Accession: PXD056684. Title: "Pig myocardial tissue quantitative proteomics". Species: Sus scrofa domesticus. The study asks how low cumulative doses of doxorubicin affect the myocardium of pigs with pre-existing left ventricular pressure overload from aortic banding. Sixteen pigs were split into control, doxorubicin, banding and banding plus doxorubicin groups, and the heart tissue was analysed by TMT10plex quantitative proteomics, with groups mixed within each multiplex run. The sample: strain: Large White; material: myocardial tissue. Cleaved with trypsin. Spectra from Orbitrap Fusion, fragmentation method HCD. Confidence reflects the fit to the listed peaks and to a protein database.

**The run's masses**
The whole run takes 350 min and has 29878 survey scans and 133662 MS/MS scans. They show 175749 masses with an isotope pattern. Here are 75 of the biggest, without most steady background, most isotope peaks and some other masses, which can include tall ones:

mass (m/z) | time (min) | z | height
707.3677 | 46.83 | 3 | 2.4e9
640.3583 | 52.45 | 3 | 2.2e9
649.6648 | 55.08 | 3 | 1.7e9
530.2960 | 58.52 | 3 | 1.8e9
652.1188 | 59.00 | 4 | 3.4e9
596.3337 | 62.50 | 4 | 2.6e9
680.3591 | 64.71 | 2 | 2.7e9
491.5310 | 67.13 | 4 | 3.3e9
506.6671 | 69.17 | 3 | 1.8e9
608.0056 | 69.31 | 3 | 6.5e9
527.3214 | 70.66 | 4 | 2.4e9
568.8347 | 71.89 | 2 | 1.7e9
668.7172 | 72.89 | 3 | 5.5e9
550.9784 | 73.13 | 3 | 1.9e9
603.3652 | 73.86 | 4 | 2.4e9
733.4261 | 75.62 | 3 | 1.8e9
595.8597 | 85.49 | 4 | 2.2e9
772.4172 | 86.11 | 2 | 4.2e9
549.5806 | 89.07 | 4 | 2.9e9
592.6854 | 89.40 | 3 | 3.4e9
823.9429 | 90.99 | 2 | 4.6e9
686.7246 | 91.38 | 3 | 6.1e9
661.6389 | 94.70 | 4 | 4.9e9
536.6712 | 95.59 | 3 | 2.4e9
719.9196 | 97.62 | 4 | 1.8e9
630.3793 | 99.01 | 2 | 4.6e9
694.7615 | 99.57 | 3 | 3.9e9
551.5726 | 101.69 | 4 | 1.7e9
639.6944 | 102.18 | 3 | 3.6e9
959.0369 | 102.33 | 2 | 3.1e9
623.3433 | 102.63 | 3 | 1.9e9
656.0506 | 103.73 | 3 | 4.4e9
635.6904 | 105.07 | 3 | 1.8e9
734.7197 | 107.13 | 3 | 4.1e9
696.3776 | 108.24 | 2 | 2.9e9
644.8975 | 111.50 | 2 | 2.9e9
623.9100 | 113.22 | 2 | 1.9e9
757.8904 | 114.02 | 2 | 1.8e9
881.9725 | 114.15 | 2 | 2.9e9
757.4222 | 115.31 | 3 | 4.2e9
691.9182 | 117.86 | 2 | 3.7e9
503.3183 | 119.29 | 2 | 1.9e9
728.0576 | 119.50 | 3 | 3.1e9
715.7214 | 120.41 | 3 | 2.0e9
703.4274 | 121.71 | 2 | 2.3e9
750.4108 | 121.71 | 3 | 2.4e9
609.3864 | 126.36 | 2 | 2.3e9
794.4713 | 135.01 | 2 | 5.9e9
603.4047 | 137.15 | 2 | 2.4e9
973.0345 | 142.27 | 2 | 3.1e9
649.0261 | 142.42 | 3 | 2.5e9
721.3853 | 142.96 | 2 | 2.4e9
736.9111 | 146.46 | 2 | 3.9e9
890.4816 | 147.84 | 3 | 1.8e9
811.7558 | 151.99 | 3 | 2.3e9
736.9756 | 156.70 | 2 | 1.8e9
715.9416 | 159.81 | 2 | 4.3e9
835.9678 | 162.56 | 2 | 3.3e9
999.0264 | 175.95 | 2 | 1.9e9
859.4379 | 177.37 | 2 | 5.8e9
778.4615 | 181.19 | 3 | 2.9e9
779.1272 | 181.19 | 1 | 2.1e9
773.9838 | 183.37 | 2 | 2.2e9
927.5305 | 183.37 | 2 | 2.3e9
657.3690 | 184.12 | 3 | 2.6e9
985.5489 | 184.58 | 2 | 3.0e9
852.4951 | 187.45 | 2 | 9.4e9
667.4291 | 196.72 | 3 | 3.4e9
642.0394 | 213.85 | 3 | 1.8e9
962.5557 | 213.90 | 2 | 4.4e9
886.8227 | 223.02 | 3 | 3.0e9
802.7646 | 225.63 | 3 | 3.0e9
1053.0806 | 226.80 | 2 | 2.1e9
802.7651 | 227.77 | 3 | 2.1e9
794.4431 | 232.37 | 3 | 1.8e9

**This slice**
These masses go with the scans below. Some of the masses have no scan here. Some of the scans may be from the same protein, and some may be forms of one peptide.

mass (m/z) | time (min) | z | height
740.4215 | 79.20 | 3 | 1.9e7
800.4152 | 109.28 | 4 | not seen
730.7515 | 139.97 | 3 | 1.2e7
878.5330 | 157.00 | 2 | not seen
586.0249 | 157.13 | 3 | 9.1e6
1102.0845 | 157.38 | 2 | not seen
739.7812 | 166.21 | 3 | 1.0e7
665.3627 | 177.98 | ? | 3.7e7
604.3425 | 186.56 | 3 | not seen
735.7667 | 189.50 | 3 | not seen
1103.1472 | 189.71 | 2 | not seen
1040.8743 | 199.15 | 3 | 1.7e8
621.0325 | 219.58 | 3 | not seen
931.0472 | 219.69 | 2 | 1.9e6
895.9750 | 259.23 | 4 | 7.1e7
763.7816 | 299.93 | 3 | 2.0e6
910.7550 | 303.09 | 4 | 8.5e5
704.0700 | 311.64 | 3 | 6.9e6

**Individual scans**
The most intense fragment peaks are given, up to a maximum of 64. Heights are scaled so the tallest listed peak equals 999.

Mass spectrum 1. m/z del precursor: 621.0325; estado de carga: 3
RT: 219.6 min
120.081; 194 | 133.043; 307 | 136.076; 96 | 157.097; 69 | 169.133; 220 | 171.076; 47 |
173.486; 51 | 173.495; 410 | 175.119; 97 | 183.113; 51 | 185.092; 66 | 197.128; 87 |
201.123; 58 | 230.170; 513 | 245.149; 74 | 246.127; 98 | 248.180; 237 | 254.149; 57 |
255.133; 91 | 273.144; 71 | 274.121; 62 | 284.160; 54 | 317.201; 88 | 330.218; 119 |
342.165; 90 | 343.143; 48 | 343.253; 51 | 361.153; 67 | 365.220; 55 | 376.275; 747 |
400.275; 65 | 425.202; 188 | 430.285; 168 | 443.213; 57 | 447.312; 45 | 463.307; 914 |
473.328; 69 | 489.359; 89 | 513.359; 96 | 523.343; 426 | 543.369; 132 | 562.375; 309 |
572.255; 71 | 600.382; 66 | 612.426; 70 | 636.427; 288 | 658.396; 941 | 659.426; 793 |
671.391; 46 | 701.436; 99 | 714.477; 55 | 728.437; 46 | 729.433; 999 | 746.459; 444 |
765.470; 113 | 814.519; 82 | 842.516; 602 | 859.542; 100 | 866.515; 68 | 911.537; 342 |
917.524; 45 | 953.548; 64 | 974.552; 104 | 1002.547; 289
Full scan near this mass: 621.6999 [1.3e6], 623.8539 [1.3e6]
Putative IDs:
  (+229.16)-SLLDALC(+57.02)ISPVSK(+229.16) (prob. 0.99)
Peak labels:
Imm-C(cam): 133.04
SP-28 internal: 157.10
PV-28 internal: 169.13
IS-18 internal: 183.11
SP internal: 185.09
PV internal: 197.13
IS internal: 201.12
cleaved tag: 230.17
LC(+57.02)-28 internal: 246.13
LC(+57.02) internal: 274.12
SPV internal: 284.16
b1: 317.20
y4(2+): 330.22
C(+57.02)IS-18 internal: 343.14
C(+57.02)IS internal: 361.15
y5-17(2+): 365.22
y1: 376.28
b2: 430.29
y2: 463.31
b3: 543.37
y3: 562.38
b4: 658.40
y4: 659.43
a5: 701.44
b5: 729.43
y5: 746.46
a6: 814.52
b6: 842.52
y6: 859.54
a7: 974.55
b7: 1002.55

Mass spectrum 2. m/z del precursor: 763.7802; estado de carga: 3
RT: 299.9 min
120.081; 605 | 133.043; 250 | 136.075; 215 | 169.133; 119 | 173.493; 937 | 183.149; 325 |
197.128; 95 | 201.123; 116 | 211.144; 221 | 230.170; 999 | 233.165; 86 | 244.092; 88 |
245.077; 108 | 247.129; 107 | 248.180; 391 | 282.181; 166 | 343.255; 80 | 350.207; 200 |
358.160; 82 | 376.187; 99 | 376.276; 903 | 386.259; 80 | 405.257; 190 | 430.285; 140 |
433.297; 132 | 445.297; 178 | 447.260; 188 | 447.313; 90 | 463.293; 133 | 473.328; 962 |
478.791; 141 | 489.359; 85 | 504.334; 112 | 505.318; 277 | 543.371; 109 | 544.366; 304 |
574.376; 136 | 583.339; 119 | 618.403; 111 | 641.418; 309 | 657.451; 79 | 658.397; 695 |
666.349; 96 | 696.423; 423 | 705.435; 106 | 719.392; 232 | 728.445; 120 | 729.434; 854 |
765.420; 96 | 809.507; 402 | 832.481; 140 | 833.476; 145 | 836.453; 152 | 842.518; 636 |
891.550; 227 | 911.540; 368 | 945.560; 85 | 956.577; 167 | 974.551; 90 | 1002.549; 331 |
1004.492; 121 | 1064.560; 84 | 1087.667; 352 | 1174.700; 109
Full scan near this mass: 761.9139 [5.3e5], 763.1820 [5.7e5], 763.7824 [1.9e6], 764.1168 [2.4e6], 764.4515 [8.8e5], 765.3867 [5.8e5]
Against scan 1, the neutral mass is about 428.24 Da heavier. The peaks in common include scan 1's b2, b3, b4, b5, b6 and b7. Shifted by that mass: scan 1's y2 to 891.55 (y6 here), y4 to 1087.67 (y8 here), y5 to 1174.70 (y9 here).
Putative IDs:
  (+229.16)-SLLDALC(+57.02)ISPVSK(+229.16)PLAF (prob. 0.99)
Peak labels:
Imm-F: 120.08
Imm-C(cam): 133.04
cleaved tag: 230.17
PLA internal: 282.18
y3: 350.21
b2: 430.29
y4: 447.26
b3: 543.37
VSK(+229.16) internal: 544.37
PVSK(+229.16) internal: 641.42
b4: 658.40
b5: 729.43
b6: 842.52
y6: 891.55
a7: 974.55
b7: 1002.55
y8: 1087.67
y9: 1174.70

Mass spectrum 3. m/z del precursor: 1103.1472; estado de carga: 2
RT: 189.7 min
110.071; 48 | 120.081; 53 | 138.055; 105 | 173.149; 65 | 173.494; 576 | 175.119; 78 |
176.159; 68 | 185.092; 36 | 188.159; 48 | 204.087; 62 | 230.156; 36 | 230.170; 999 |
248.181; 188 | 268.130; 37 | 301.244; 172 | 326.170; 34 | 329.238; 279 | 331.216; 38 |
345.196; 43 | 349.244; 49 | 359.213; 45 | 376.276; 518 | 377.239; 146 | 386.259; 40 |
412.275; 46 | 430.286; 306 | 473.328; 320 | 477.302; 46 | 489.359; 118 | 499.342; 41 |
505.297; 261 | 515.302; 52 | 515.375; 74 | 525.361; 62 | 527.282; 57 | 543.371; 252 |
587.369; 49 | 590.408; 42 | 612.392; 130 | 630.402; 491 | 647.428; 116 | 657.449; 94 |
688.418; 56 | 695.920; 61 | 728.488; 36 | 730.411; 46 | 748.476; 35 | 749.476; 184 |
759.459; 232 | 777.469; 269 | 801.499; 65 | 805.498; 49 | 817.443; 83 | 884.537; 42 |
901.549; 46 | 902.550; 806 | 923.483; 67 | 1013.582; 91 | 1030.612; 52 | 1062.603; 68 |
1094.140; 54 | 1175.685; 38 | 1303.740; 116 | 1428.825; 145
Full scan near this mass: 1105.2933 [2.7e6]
Putative IDs:
  (+229.16)-VTLSFPSTLQPGTGTLK(+229.16) (prob. 0.99)
Peak labels:
Imm-F: 120.08
PS internal: 185.09
cleaved tag: 230.17
a1: 301.24
b1: 329.24
y1: 376.28
b2-18: 412.28
b2: 430.29
y2: 489.36
a3: 515.38
b3-18: 525.36
PSTLQ internal: 527.28
b3: 543.37
y3: 590.41
b4-18: 612.39
b4: 630.40
y4: 647.43
y5: 748.48
a5: 749.48
b5-18: 759.46
b5: 777.47
y6: 805.50
y7-18: 884.54
y7: 902.55
y8-17: 1013.58
y8: 1030.61
b8: 1062.60
parent-18(2+): 1094.14
b9: 1175.69
b10: 1303.74
y12: 1428.83

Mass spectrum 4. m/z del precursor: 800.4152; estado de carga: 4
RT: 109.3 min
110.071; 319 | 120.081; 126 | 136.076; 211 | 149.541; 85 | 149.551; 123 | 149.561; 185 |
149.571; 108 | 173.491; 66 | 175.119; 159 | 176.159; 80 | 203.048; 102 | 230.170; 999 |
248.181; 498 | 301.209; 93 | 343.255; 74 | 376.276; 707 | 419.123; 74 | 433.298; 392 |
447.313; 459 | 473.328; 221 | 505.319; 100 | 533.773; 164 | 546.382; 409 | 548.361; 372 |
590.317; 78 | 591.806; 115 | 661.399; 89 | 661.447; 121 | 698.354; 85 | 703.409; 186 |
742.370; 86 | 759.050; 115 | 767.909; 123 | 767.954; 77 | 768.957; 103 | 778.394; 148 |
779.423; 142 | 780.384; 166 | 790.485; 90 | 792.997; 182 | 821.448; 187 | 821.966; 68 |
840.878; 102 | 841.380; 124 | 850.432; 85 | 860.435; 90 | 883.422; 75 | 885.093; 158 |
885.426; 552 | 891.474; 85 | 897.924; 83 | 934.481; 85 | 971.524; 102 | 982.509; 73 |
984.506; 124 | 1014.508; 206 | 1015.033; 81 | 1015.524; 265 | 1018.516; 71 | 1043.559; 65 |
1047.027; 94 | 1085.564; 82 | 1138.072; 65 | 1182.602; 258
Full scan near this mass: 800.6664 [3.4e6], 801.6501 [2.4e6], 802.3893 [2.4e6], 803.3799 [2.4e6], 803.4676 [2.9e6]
Putative IDs: unidentified

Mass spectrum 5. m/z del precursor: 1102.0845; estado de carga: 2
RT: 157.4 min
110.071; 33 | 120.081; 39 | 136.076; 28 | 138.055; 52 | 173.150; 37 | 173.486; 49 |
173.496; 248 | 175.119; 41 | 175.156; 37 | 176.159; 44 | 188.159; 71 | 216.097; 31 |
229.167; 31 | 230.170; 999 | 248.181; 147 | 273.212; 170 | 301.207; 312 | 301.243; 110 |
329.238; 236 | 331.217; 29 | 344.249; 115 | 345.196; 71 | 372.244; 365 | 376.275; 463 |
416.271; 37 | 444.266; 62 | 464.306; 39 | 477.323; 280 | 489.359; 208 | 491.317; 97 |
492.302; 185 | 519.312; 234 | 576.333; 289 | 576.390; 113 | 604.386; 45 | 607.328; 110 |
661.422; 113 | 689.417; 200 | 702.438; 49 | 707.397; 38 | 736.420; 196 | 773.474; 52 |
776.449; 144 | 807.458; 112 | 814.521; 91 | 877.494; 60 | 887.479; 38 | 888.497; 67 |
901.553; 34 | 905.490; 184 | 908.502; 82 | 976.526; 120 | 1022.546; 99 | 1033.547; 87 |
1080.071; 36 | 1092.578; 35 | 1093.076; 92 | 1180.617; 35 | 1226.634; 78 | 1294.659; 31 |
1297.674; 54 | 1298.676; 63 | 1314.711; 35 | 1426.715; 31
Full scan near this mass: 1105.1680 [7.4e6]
Putative IDs: unknown
Part of the spectrum fits: (+229.16)-AAFGLSEAGFNTAC(+57.02)VTK(+229.16), charge 2, m/z 1101.58; its peaks: b2 372.24, y1 376.28, y2 477.32, b3 519.31, b4 576.33, y3 576.39, b5 689.42, y4 736.42, b6 776.45, y5 807.46, b7 905.49, y6 908.50, b8 976.53, y7 1022.55, b9 1033.55, b10 1180.62, y9 1226.63, b11 1294.66, y10 1297.67, y11 1426.72

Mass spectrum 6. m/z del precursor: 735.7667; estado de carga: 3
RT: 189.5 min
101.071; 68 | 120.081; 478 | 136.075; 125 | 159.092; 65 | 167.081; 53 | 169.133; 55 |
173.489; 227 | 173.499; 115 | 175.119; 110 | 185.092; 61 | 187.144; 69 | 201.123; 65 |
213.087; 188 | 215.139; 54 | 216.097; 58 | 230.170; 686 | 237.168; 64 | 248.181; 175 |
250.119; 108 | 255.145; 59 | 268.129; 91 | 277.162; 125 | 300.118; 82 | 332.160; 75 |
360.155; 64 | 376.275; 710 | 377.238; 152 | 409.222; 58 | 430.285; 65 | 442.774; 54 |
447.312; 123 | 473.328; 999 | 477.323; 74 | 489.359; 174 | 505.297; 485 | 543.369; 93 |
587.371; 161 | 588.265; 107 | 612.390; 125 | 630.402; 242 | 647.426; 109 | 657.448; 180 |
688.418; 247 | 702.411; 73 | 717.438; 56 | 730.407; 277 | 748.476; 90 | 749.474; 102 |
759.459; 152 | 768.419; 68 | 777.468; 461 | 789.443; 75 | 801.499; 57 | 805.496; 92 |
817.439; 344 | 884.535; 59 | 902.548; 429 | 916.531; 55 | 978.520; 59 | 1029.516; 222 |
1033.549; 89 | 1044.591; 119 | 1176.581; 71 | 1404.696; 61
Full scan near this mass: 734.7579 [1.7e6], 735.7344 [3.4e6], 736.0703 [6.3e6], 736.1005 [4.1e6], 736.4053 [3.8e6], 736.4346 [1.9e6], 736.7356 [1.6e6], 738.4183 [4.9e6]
The same neutral mass as scan 3, in a different charge state and at about the same time. The peaks in common include that scan's b4, b5, y1, y2, y4, y5, y6 and y7.
Putative IDs:
  (+229.16)-VTLSFPSTLQPGTGTLK(+229.16) (prob. 0.99)
Peak labels:
Imm-Q: 101.07
Imm-F: 120.08
GTG internal: 216.10
cleaved tag: 230.17
SFP internal: 332.16
y1: 376.28
b2: 430.29
y7-18(2+): 442.77
y2: 489.36
b3: 543.37
b4-18: 612.39
b4: 630.40
y4: 647.43
y5: 748.48
a5: 749.47
b5-18: 759.46
b5: 777.47
y6: 805.50
y7-18: 884.54
y7: 902.55
b8-18: 1044.59
Probable co-eluting peptide: (+229.16)-FQPQSPDFLDITNPK(+229.16), charge 3, m/z 735.74; its peaks: y2 473.33, b2 505.30, y3 587.37, y4 688.42, b4 730.41, y5 801.50, b5 817.44, y6 916.53, b7 1029.52, b8 1176.58, b10 1404.70

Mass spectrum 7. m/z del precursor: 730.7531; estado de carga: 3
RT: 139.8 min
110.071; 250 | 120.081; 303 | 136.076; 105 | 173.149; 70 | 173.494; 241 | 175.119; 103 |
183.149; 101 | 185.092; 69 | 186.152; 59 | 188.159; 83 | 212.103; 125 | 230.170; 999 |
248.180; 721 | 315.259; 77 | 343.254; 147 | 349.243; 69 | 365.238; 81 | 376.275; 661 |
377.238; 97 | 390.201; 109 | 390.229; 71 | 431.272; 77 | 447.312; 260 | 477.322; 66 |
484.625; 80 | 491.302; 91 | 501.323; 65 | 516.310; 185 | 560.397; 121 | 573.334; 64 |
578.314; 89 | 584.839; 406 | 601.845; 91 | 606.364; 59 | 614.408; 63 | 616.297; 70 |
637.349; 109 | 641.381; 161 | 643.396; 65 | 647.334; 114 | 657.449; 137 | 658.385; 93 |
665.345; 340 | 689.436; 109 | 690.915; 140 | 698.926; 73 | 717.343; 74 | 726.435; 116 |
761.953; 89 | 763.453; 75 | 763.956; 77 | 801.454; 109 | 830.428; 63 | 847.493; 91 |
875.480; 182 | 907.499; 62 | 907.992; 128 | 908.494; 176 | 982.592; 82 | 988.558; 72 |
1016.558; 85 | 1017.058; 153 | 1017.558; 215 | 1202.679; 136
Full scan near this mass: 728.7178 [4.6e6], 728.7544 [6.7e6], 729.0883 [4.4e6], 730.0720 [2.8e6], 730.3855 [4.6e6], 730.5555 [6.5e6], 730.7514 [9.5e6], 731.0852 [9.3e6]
Putative IDs:
  (+229.16)-ATDVEGRLSALLQETK(+229.16) picked at isotope +1 (prob. 0.25)
  (+229.16)-PGK(+229.16)DC(+57.02)LGSAQRADK(+229.16) (prob. 0.20)
Peak labels for the first candidate:
cleaved tag: 230.17
y1: 376.28
y2: 477.32
y7(2+): 516.31
y3: 606.36
y5: 847.49
b15(2+): 907.50

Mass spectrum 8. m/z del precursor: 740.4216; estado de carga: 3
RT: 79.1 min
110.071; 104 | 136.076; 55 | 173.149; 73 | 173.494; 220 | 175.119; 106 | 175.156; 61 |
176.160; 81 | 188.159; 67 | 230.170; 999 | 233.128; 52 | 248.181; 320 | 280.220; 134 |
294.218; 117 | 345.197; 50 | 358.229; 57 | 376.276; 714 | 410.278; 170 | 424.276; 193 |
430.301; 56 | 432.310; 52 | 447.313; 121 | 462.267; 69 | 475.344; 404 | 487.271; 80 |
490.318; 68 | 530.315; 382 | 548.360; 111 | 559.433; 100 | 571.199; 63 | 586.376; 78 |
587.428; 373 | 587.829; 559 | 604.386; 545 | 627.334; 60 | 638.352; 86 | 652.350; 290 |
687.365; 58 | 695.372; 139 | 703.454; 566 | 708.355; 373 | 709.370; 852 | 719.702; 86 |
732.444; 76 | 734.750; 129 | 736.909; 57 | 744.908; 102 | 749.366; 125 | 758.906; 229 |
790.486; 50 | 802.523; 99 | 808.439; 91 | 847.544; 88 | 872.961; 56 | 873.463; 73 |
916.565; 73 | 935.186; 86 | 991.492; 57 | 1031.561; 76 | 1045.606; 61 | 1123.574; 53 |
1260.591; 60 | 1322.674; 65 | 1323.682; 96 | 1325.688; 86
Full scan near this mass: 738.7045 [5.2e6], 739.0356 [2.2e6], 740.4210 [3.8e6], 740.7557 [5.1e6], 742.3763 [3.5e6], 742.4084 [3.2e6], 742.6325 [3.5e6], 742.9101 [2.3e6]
Putative IDs:
  (+229.16)-K(+229.16)PYPDDENVVEVK(+229.16) (prob. 0.99)
Peak labels:
Imm-Y: 136.08
cleaved tag: 230.17
b1(2+): 294.22
y1: 376.28
b3(2+): 424.28
y2: 475.34
b5(2+): 530.32
a1: 559.43
PDDEN internal: 571.20
y3-18: 586.38
b1: 587.43
b6(2+): 587.83
y3: 604.39
b7(2+): 652.35
y4: 703.45
b8(2+): 709.37
parent-17(3+): 734.75
b9(2+): 758.91
y5: 802.52
b10(2+): 808.44
b3: 847.54
b11(2+): 872.96
b11(2+)+i: 873.46
y6: 916.57
y7: 1045.61

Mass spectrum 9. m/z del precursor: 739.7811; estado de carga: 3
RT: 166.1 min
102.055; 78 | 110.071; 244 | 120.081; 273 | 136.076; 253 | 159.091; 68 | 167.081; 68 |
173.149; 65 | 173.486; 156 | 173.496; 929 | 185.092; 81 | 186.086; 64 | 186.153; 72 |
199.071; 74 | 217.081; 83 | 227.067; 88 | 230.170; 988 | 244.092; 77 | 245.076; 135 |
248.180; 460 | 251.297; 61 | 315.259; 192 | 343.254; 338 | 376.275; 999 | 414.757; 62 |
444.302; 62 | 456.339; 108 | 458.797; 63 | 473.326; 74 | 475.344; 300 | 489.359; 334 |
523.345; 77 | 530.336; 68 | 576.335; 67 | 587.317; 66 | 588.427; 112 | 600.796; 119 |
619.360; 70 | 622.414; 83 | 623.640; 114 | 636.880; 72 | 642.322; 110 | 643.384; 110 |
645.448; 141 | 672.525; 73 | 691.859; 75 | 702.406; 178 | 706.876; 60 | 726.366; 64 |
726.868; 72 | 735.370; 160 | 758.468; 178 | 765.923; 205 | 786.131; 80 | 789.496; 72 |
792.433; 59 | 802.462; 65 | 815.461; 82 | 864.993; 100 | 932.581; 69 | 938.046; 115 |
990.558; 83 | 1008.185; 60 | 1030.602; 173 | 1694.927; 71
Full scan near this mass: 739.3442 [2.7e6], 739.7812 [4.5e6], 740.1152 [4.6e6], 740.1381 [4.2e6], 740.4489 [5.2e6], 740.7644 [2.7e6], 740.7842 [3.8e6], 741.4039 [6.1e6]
Putative IDs:
  (+229.16)-ILMDK(+229.16)PEMNVVLK(+229.16) (prob. 0.99)
Peak labels:
Imm-E: 102.06
cleaved tag: 230.17
a1: 315.26
b1: 343.25
y1: 376.28
b2: 456.34
y2: 489.36
b5(2+): 530.34
y3: 588.43
b7(2+): 643.38
b4: 702.41
y9(2+): 758.47
b9(2+): 765.92
b10(2+): 815.46
b11(2+): 864.99
y6: 932.58
y12(2+): 938.05

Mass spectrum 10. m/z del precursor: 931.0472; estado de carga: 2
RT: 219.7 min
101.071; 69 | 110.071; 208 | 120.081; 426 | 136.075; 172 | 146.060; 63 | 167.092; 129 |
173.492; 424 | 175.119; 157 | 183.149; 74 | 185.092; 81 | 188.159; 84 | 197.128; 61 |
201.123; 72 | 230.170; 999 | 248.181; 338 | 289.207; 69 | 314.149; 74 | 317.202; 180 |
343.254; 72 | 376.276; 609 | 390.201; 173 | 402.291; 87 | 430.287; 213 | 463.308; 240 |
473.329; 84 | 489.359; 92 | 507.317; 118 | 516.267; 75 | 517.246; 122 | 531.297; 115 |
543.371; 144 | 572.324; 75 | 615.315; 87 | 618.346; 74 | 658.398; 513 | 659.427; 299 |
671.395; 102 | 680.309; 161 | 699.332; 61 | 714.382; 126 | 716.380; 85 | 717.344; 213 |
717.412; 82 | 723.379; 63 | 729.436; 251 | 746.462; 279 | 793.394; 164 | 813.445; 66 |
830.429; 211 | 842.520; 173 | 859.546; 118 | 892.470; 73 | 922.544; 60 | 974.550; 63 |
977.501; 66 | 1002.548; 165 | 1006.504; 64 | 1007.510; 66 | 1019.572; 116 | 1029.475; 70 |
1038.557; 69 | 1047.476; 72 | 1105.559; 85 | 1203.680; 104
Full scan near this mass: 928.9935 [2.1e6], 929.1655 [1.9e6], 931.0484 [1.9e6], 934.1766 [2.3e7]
Same neutral mass as scan 1, in a different charge state and at about the same time. Shared peaks include scan 1's b5, b6, b7, y1, y2, y4, y5 and y6.
Putative IDs:
  (+229.16)-SLLDALC(+57.02)ISPVSK(+229.16) (prob. 0.99)
Peak labels:
cleaved tag: 230.17
a1: 289.21
b1: 317.20
y1: 376.28
a2: 402.29
b2: 430.29
y2: 463.31
b3: 543.37
b4: 658.40
y4: 659.43
b5: 729.44
y5: 746.46
b6: 842.52
y6: 859.55
a7: 974.55
b7: 1002.55
y7: 1019.57

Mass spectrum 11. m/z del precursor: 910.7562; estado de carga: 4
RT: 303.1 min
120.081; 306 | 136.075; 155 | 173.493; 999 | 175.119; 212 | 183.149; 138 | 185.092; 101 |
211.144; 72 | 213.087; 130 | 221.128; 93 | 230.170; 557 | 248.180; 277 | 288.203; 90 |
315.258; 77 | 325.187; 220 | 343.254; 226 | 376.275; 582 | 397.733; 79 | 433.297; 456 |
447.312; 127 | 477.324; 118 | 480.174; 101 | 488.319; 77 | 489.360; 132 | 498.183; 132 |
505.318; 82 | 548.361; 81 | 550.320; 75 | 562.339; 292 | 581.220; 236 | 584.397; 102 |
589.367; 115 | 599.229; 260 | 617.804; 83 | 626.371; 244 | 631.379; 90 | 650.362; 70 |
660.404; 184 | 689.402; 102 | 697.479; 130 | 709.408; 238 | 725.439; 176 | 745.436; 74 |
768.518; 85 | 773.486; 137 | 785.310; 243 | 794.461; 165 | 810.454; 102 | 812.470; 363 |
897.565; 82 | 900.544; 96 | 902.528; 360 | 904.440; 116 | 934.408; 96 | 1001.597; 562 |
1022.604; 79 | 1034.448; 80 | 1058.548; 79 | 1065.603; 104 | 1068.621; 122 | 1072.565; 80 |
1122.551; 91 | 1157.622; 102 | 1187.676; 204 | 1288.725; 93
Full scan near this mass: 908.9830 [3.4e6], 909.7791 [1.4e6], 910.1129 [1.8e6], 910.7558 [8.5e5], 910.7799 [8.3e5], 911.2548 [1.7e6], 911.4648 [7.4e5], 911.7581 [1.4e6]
Putative IDs:
  (+229.16)-LPADVSPINYSLC(+57.02)LK(+229.16)PDLLDFTFEGK(+229.16) (prob. 0.90)
Peak labels:
Imm-F: 120.08
Imm-Y: 136.08
cleaved tag: 230.17
a1: 315.26
PIN internal: 325.19
b1: 343.25
y1: 376.28
y2: 433.30
y3: 562.34
b4: 626.37
C(+57.02)LK(+229.16) internal: 631.38
y4: 709.41
b5: 725.44
b6-18: 794.46
y5: 810.45
b6: 812.47
b8: 1022.60
b15(2+): 1065.60

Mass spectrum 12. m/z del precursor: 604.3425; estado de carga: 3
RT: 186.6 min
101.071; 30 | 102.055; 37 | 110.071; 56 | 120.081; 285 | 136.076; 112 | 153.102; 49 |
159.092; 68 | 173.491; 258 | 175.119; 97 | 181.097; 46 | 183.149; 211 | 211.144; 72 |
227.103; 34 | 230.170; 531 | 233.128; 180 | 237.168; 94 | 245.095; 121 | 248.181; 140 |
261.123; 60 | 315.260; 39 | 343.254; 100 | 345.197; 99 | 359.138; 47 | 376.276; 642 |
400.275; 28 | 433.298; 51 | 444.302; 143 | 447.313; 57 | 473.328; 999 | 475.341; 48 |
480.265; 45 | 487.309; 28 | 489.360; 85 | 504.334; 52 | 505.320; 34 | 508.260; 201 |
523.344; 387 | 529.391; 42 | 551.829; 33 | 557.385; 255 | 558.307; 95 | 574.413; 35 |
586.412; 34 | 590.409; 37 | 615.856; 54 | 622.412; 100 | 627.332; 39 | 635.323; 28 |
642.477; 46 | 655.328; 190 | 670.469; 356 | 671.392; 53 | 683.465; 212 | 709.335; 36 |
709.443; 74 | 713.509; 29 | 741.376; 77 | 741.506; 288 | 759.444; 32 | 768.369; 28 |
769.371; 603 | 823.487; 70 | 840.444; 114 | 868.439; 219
Putative IDs:
  (+229.16)-DYFNVPYPLPK(+229.16) (prob. 0.99)
Peak labels:
Imm-F: 120.08
Imm-Y: 136.08
PL-28 internal: 183.15
PL internal: 211.14
cleaved tag: 230.17
PY-28 internal: 233.13
y2(2+): 237.17
PY internal: 261.12
b1: 345.20
y1: 376.28
y2: 473.33
a2: 480.27
b2: 508.26
y3: 586.41
a3: 627.33
b3: 655.33
y4: 683.47
a4: 741.38
b4: 769.37
a5: 840.44
b5: 868.44

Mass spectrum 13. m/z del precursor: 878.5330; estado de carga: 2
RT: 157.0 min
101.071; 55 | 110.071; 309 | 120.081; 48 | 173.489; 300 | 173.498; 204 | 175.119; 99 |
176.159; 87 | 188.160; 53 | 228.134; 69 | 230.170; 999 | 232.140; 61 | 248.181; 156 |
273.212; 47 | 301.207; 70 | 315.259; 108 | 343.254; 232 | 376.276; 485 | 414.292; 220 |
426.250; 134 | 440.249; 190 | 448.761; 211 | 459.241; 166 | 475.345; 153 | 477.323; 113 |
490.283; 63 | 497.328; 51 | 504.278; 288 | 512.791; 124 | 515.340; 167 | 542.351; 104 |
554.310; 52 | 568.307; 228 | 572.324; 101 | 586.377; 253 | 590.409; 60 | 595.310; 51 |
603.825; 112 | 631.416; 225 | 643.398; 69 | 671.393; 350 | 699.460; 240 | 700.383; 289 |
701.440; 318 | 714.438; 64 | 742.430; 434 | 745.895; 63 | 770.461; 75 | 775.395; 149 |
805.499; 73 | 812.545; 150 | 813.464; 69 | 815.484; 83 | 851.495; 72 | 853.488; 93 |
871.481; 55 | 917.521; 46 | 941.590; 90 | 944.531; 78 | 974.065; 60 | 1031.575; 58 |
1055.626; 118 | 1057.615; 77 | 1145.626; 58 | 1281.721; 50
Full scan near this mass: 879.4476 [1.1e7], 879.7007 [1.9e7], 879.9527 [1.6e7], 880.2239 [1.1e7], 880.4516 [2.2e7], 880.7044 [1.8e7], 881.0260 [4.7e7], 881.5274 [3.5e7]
Putative IDs:
  (+229.16)-LATALLENPEVK(+229.16) (prob. 0.99)
Peak labels:
cleaved tag: 230.17
a1: 315.26
b1: 343.25
y1: 376.28
b2: 414.29
y2: 475.35
b3-18: 497.33
b3: 515.34
b4: 586.38
b5: 699.46
y4: 701.44
b6: 812.55
y5: 815.48
b7: 941.59
y6: 944.53
b8: 1055.63
y7: 1057.62
b10: 1281.72

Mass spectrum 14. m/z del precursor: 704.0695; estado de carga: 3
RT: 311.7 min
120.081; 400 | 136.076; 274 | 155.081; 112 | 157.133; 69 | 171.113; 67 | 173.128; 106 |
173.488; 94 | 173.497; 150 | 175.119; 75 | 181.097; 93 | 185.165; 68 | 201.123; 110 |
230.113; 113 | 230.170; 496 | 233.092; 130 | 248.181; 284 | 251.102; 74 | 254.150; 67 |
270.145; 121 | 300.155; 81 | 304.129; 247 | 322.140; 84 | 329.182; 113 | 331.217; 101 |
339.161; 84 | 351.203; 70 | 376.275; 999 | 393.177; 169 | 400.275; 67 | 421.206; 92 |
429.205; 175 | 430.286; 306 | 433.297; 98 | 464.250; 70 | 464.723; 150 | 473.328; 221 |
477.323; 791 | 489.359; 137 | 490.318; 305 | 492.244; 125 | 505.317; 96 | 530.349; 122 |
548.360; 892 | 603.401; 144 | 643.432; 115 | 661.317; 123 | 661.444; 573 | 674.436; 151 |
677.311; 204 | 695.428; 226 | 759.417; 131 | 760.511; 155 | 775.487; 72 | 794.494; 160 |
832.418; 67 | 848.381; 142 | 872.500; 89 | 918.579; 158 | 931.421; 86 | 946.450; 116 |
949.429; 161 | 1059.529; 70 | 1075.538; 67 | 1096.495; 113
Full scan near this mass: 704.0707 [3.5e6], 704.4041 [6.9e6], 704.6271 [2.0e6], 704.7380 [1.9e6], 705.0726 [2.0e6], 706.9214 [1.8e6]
Putative IDs:
  YSAAVLSSAAATVSAVLATK(+229.16) (prob. 0.99)
Peak labels:
Imm-Y: 136.08
AV internal: 171.11
LS-28 internal: 173.13
LS internal: 201.12
SAA internal: 230.11
cleaved tag: 230.17
b2-18: 233.09
b2: 251.10
b3-18: 304.13
b3: 322.14
SAAV internal: 329.18
y1: 376.28
b4: 393.18
a5: 464.25
y2: 477.32
b5: 492.24
y3-18: 530.35
y3: 548.36
y4-18: 643.43
y4: 661.44
y5: 760.51
b9-18: 832.42
y7: 918.58
b12-18: 1075.54

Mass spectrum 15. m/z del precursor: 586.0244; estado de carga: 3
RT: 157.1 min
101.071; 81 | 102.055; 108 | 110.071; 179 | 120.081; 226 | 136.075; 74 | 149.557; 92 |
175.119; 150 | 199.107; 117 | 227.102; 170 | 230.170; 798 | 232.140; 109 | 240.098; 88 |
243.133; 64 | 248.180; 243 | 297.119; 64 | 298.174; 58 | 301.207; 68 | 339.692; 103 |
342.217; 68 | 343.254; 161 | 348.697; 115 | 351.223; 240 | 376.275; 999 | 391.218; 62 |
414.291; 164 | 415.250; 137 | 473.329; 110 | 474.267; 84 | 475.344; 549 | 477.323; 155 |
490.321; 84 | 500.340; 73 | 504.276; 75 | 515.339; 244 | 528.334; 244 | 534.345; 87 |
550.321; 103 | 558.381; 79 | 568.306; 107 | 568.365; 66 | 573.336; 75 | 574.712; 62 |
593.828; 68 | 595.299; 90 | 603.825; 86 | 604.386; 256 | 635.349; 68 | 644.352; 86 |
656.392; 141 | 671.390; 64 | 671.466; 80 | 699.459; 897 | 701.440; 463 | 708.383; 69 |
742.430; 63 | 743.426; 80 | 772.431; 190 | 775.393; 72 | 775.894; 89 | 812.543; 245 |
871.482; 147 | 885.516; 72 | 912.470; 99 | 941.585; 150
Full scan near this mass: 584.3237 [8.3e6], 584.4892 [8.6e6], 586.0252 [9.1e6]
Same neutral mass as scan 13, at another charge and at about the same time. Recurring here: that scan's b2, b3, b5, b6, b7, y1, y2 and y4.
Putative IDs:
  (+229.16)-LATALLENPEVK(+229.16) (prob. 0.99)
Peak labels:
Imm-E: 102.06
PE-28 internal: 199.11
PE internal: 227.10
cleaved tag: 230.17
LE internal: 243.13
y4-18(2+): 342.22
b1: 343.25
y4(2+): 351.22
y1: 376.28
b2: 414.29
y2: 475.34
b3: 515.34
b4-18: 568.37
y3: 604.39
a5: 671.47
b5: 699.46
y4: 701.44
b6: 812.54
b7: 941.59

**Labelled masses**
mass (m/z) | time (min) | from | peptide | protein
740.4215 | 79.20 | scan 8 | (+229.16)-K(+229.16)PYPDDENVVEVK(+229.16) | NPEPPS
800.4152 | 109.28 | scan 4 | unknown | -
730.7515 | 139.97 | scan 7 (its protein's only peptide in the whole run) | (+229.16)-ATDVEGRLSALLQETK(+229.16) picked at isotope +1 (only a guess) | General vesicular transport factor p115 (A0A480JSR1), if the peptide is right (rests on one peptide)
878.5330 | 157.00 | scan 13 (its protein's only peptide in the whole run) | (+229.16)-LATALLENPEVK(+229.16) | AMT (rests on one peptide)
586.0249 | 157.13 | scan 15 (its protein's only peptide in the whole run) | (+229.16)-LATALLENPEVK(+229.16) | AMT (rests on one peptide)
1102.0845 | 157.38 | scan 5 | unknown | -
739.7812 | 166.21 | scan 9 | (+229.16)-ILMDK(+229.16)PEMNVVLK(+229.16) | NPEPPS
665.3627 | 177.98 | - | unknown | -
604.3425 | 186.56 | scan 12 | (+229.16)-DYFNVPYPLPK(+229.16) | NPEPPS
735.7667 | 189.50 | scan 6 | (+229.16)-VTLSFPSTLQPGTGTLK(+229.16) | NPEPPS
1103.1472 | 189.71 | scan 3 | (+229.16)-VTLSFPSTLQPGTGTLK(+229.16) | NPEPPS
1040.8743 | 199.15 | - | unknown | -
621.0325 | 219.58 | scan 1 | (+229.16)-SLLDALC(+57.02)ISPVSK(+229.16) | PDLIM5
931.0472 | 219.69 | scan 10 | (+229.16)-SLLDALC(+57.02)ISPVSK(+229.16) | PDLIM5
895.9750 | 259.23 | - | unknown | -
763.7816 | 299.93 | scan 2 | (+229.16)-SLLDALC(+57.02)ISPVSK(+229.16)PLAF | PDLIM5
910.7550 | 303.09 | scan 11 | (+229.16)-LPADVSPINYSLC(+57.02)LK(+229.16)PDLLDFTFEGK(+229.16) | NPEPPS
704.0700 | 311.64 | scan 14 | YSAAVLSSAAATVSAVLATK(+229.16) | PDLIM5

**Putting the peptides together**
- Scans 1, 2, 10 and 14: 3 peptides of PDZ and LIM domain 5 (PDLIM5, A0A8D1KNL1). These scans cover residues 273-292 and 303-319 of its 626 residues.
- Scans 3, 6, 8, 9, 11 and 12: 5 peptides of Aminopeptidase (NPEPPS, A0A8D1IV89). These scans cover residues 56-81, 154-170, 247-259, 319-329 and 584-596 of its 944 residues.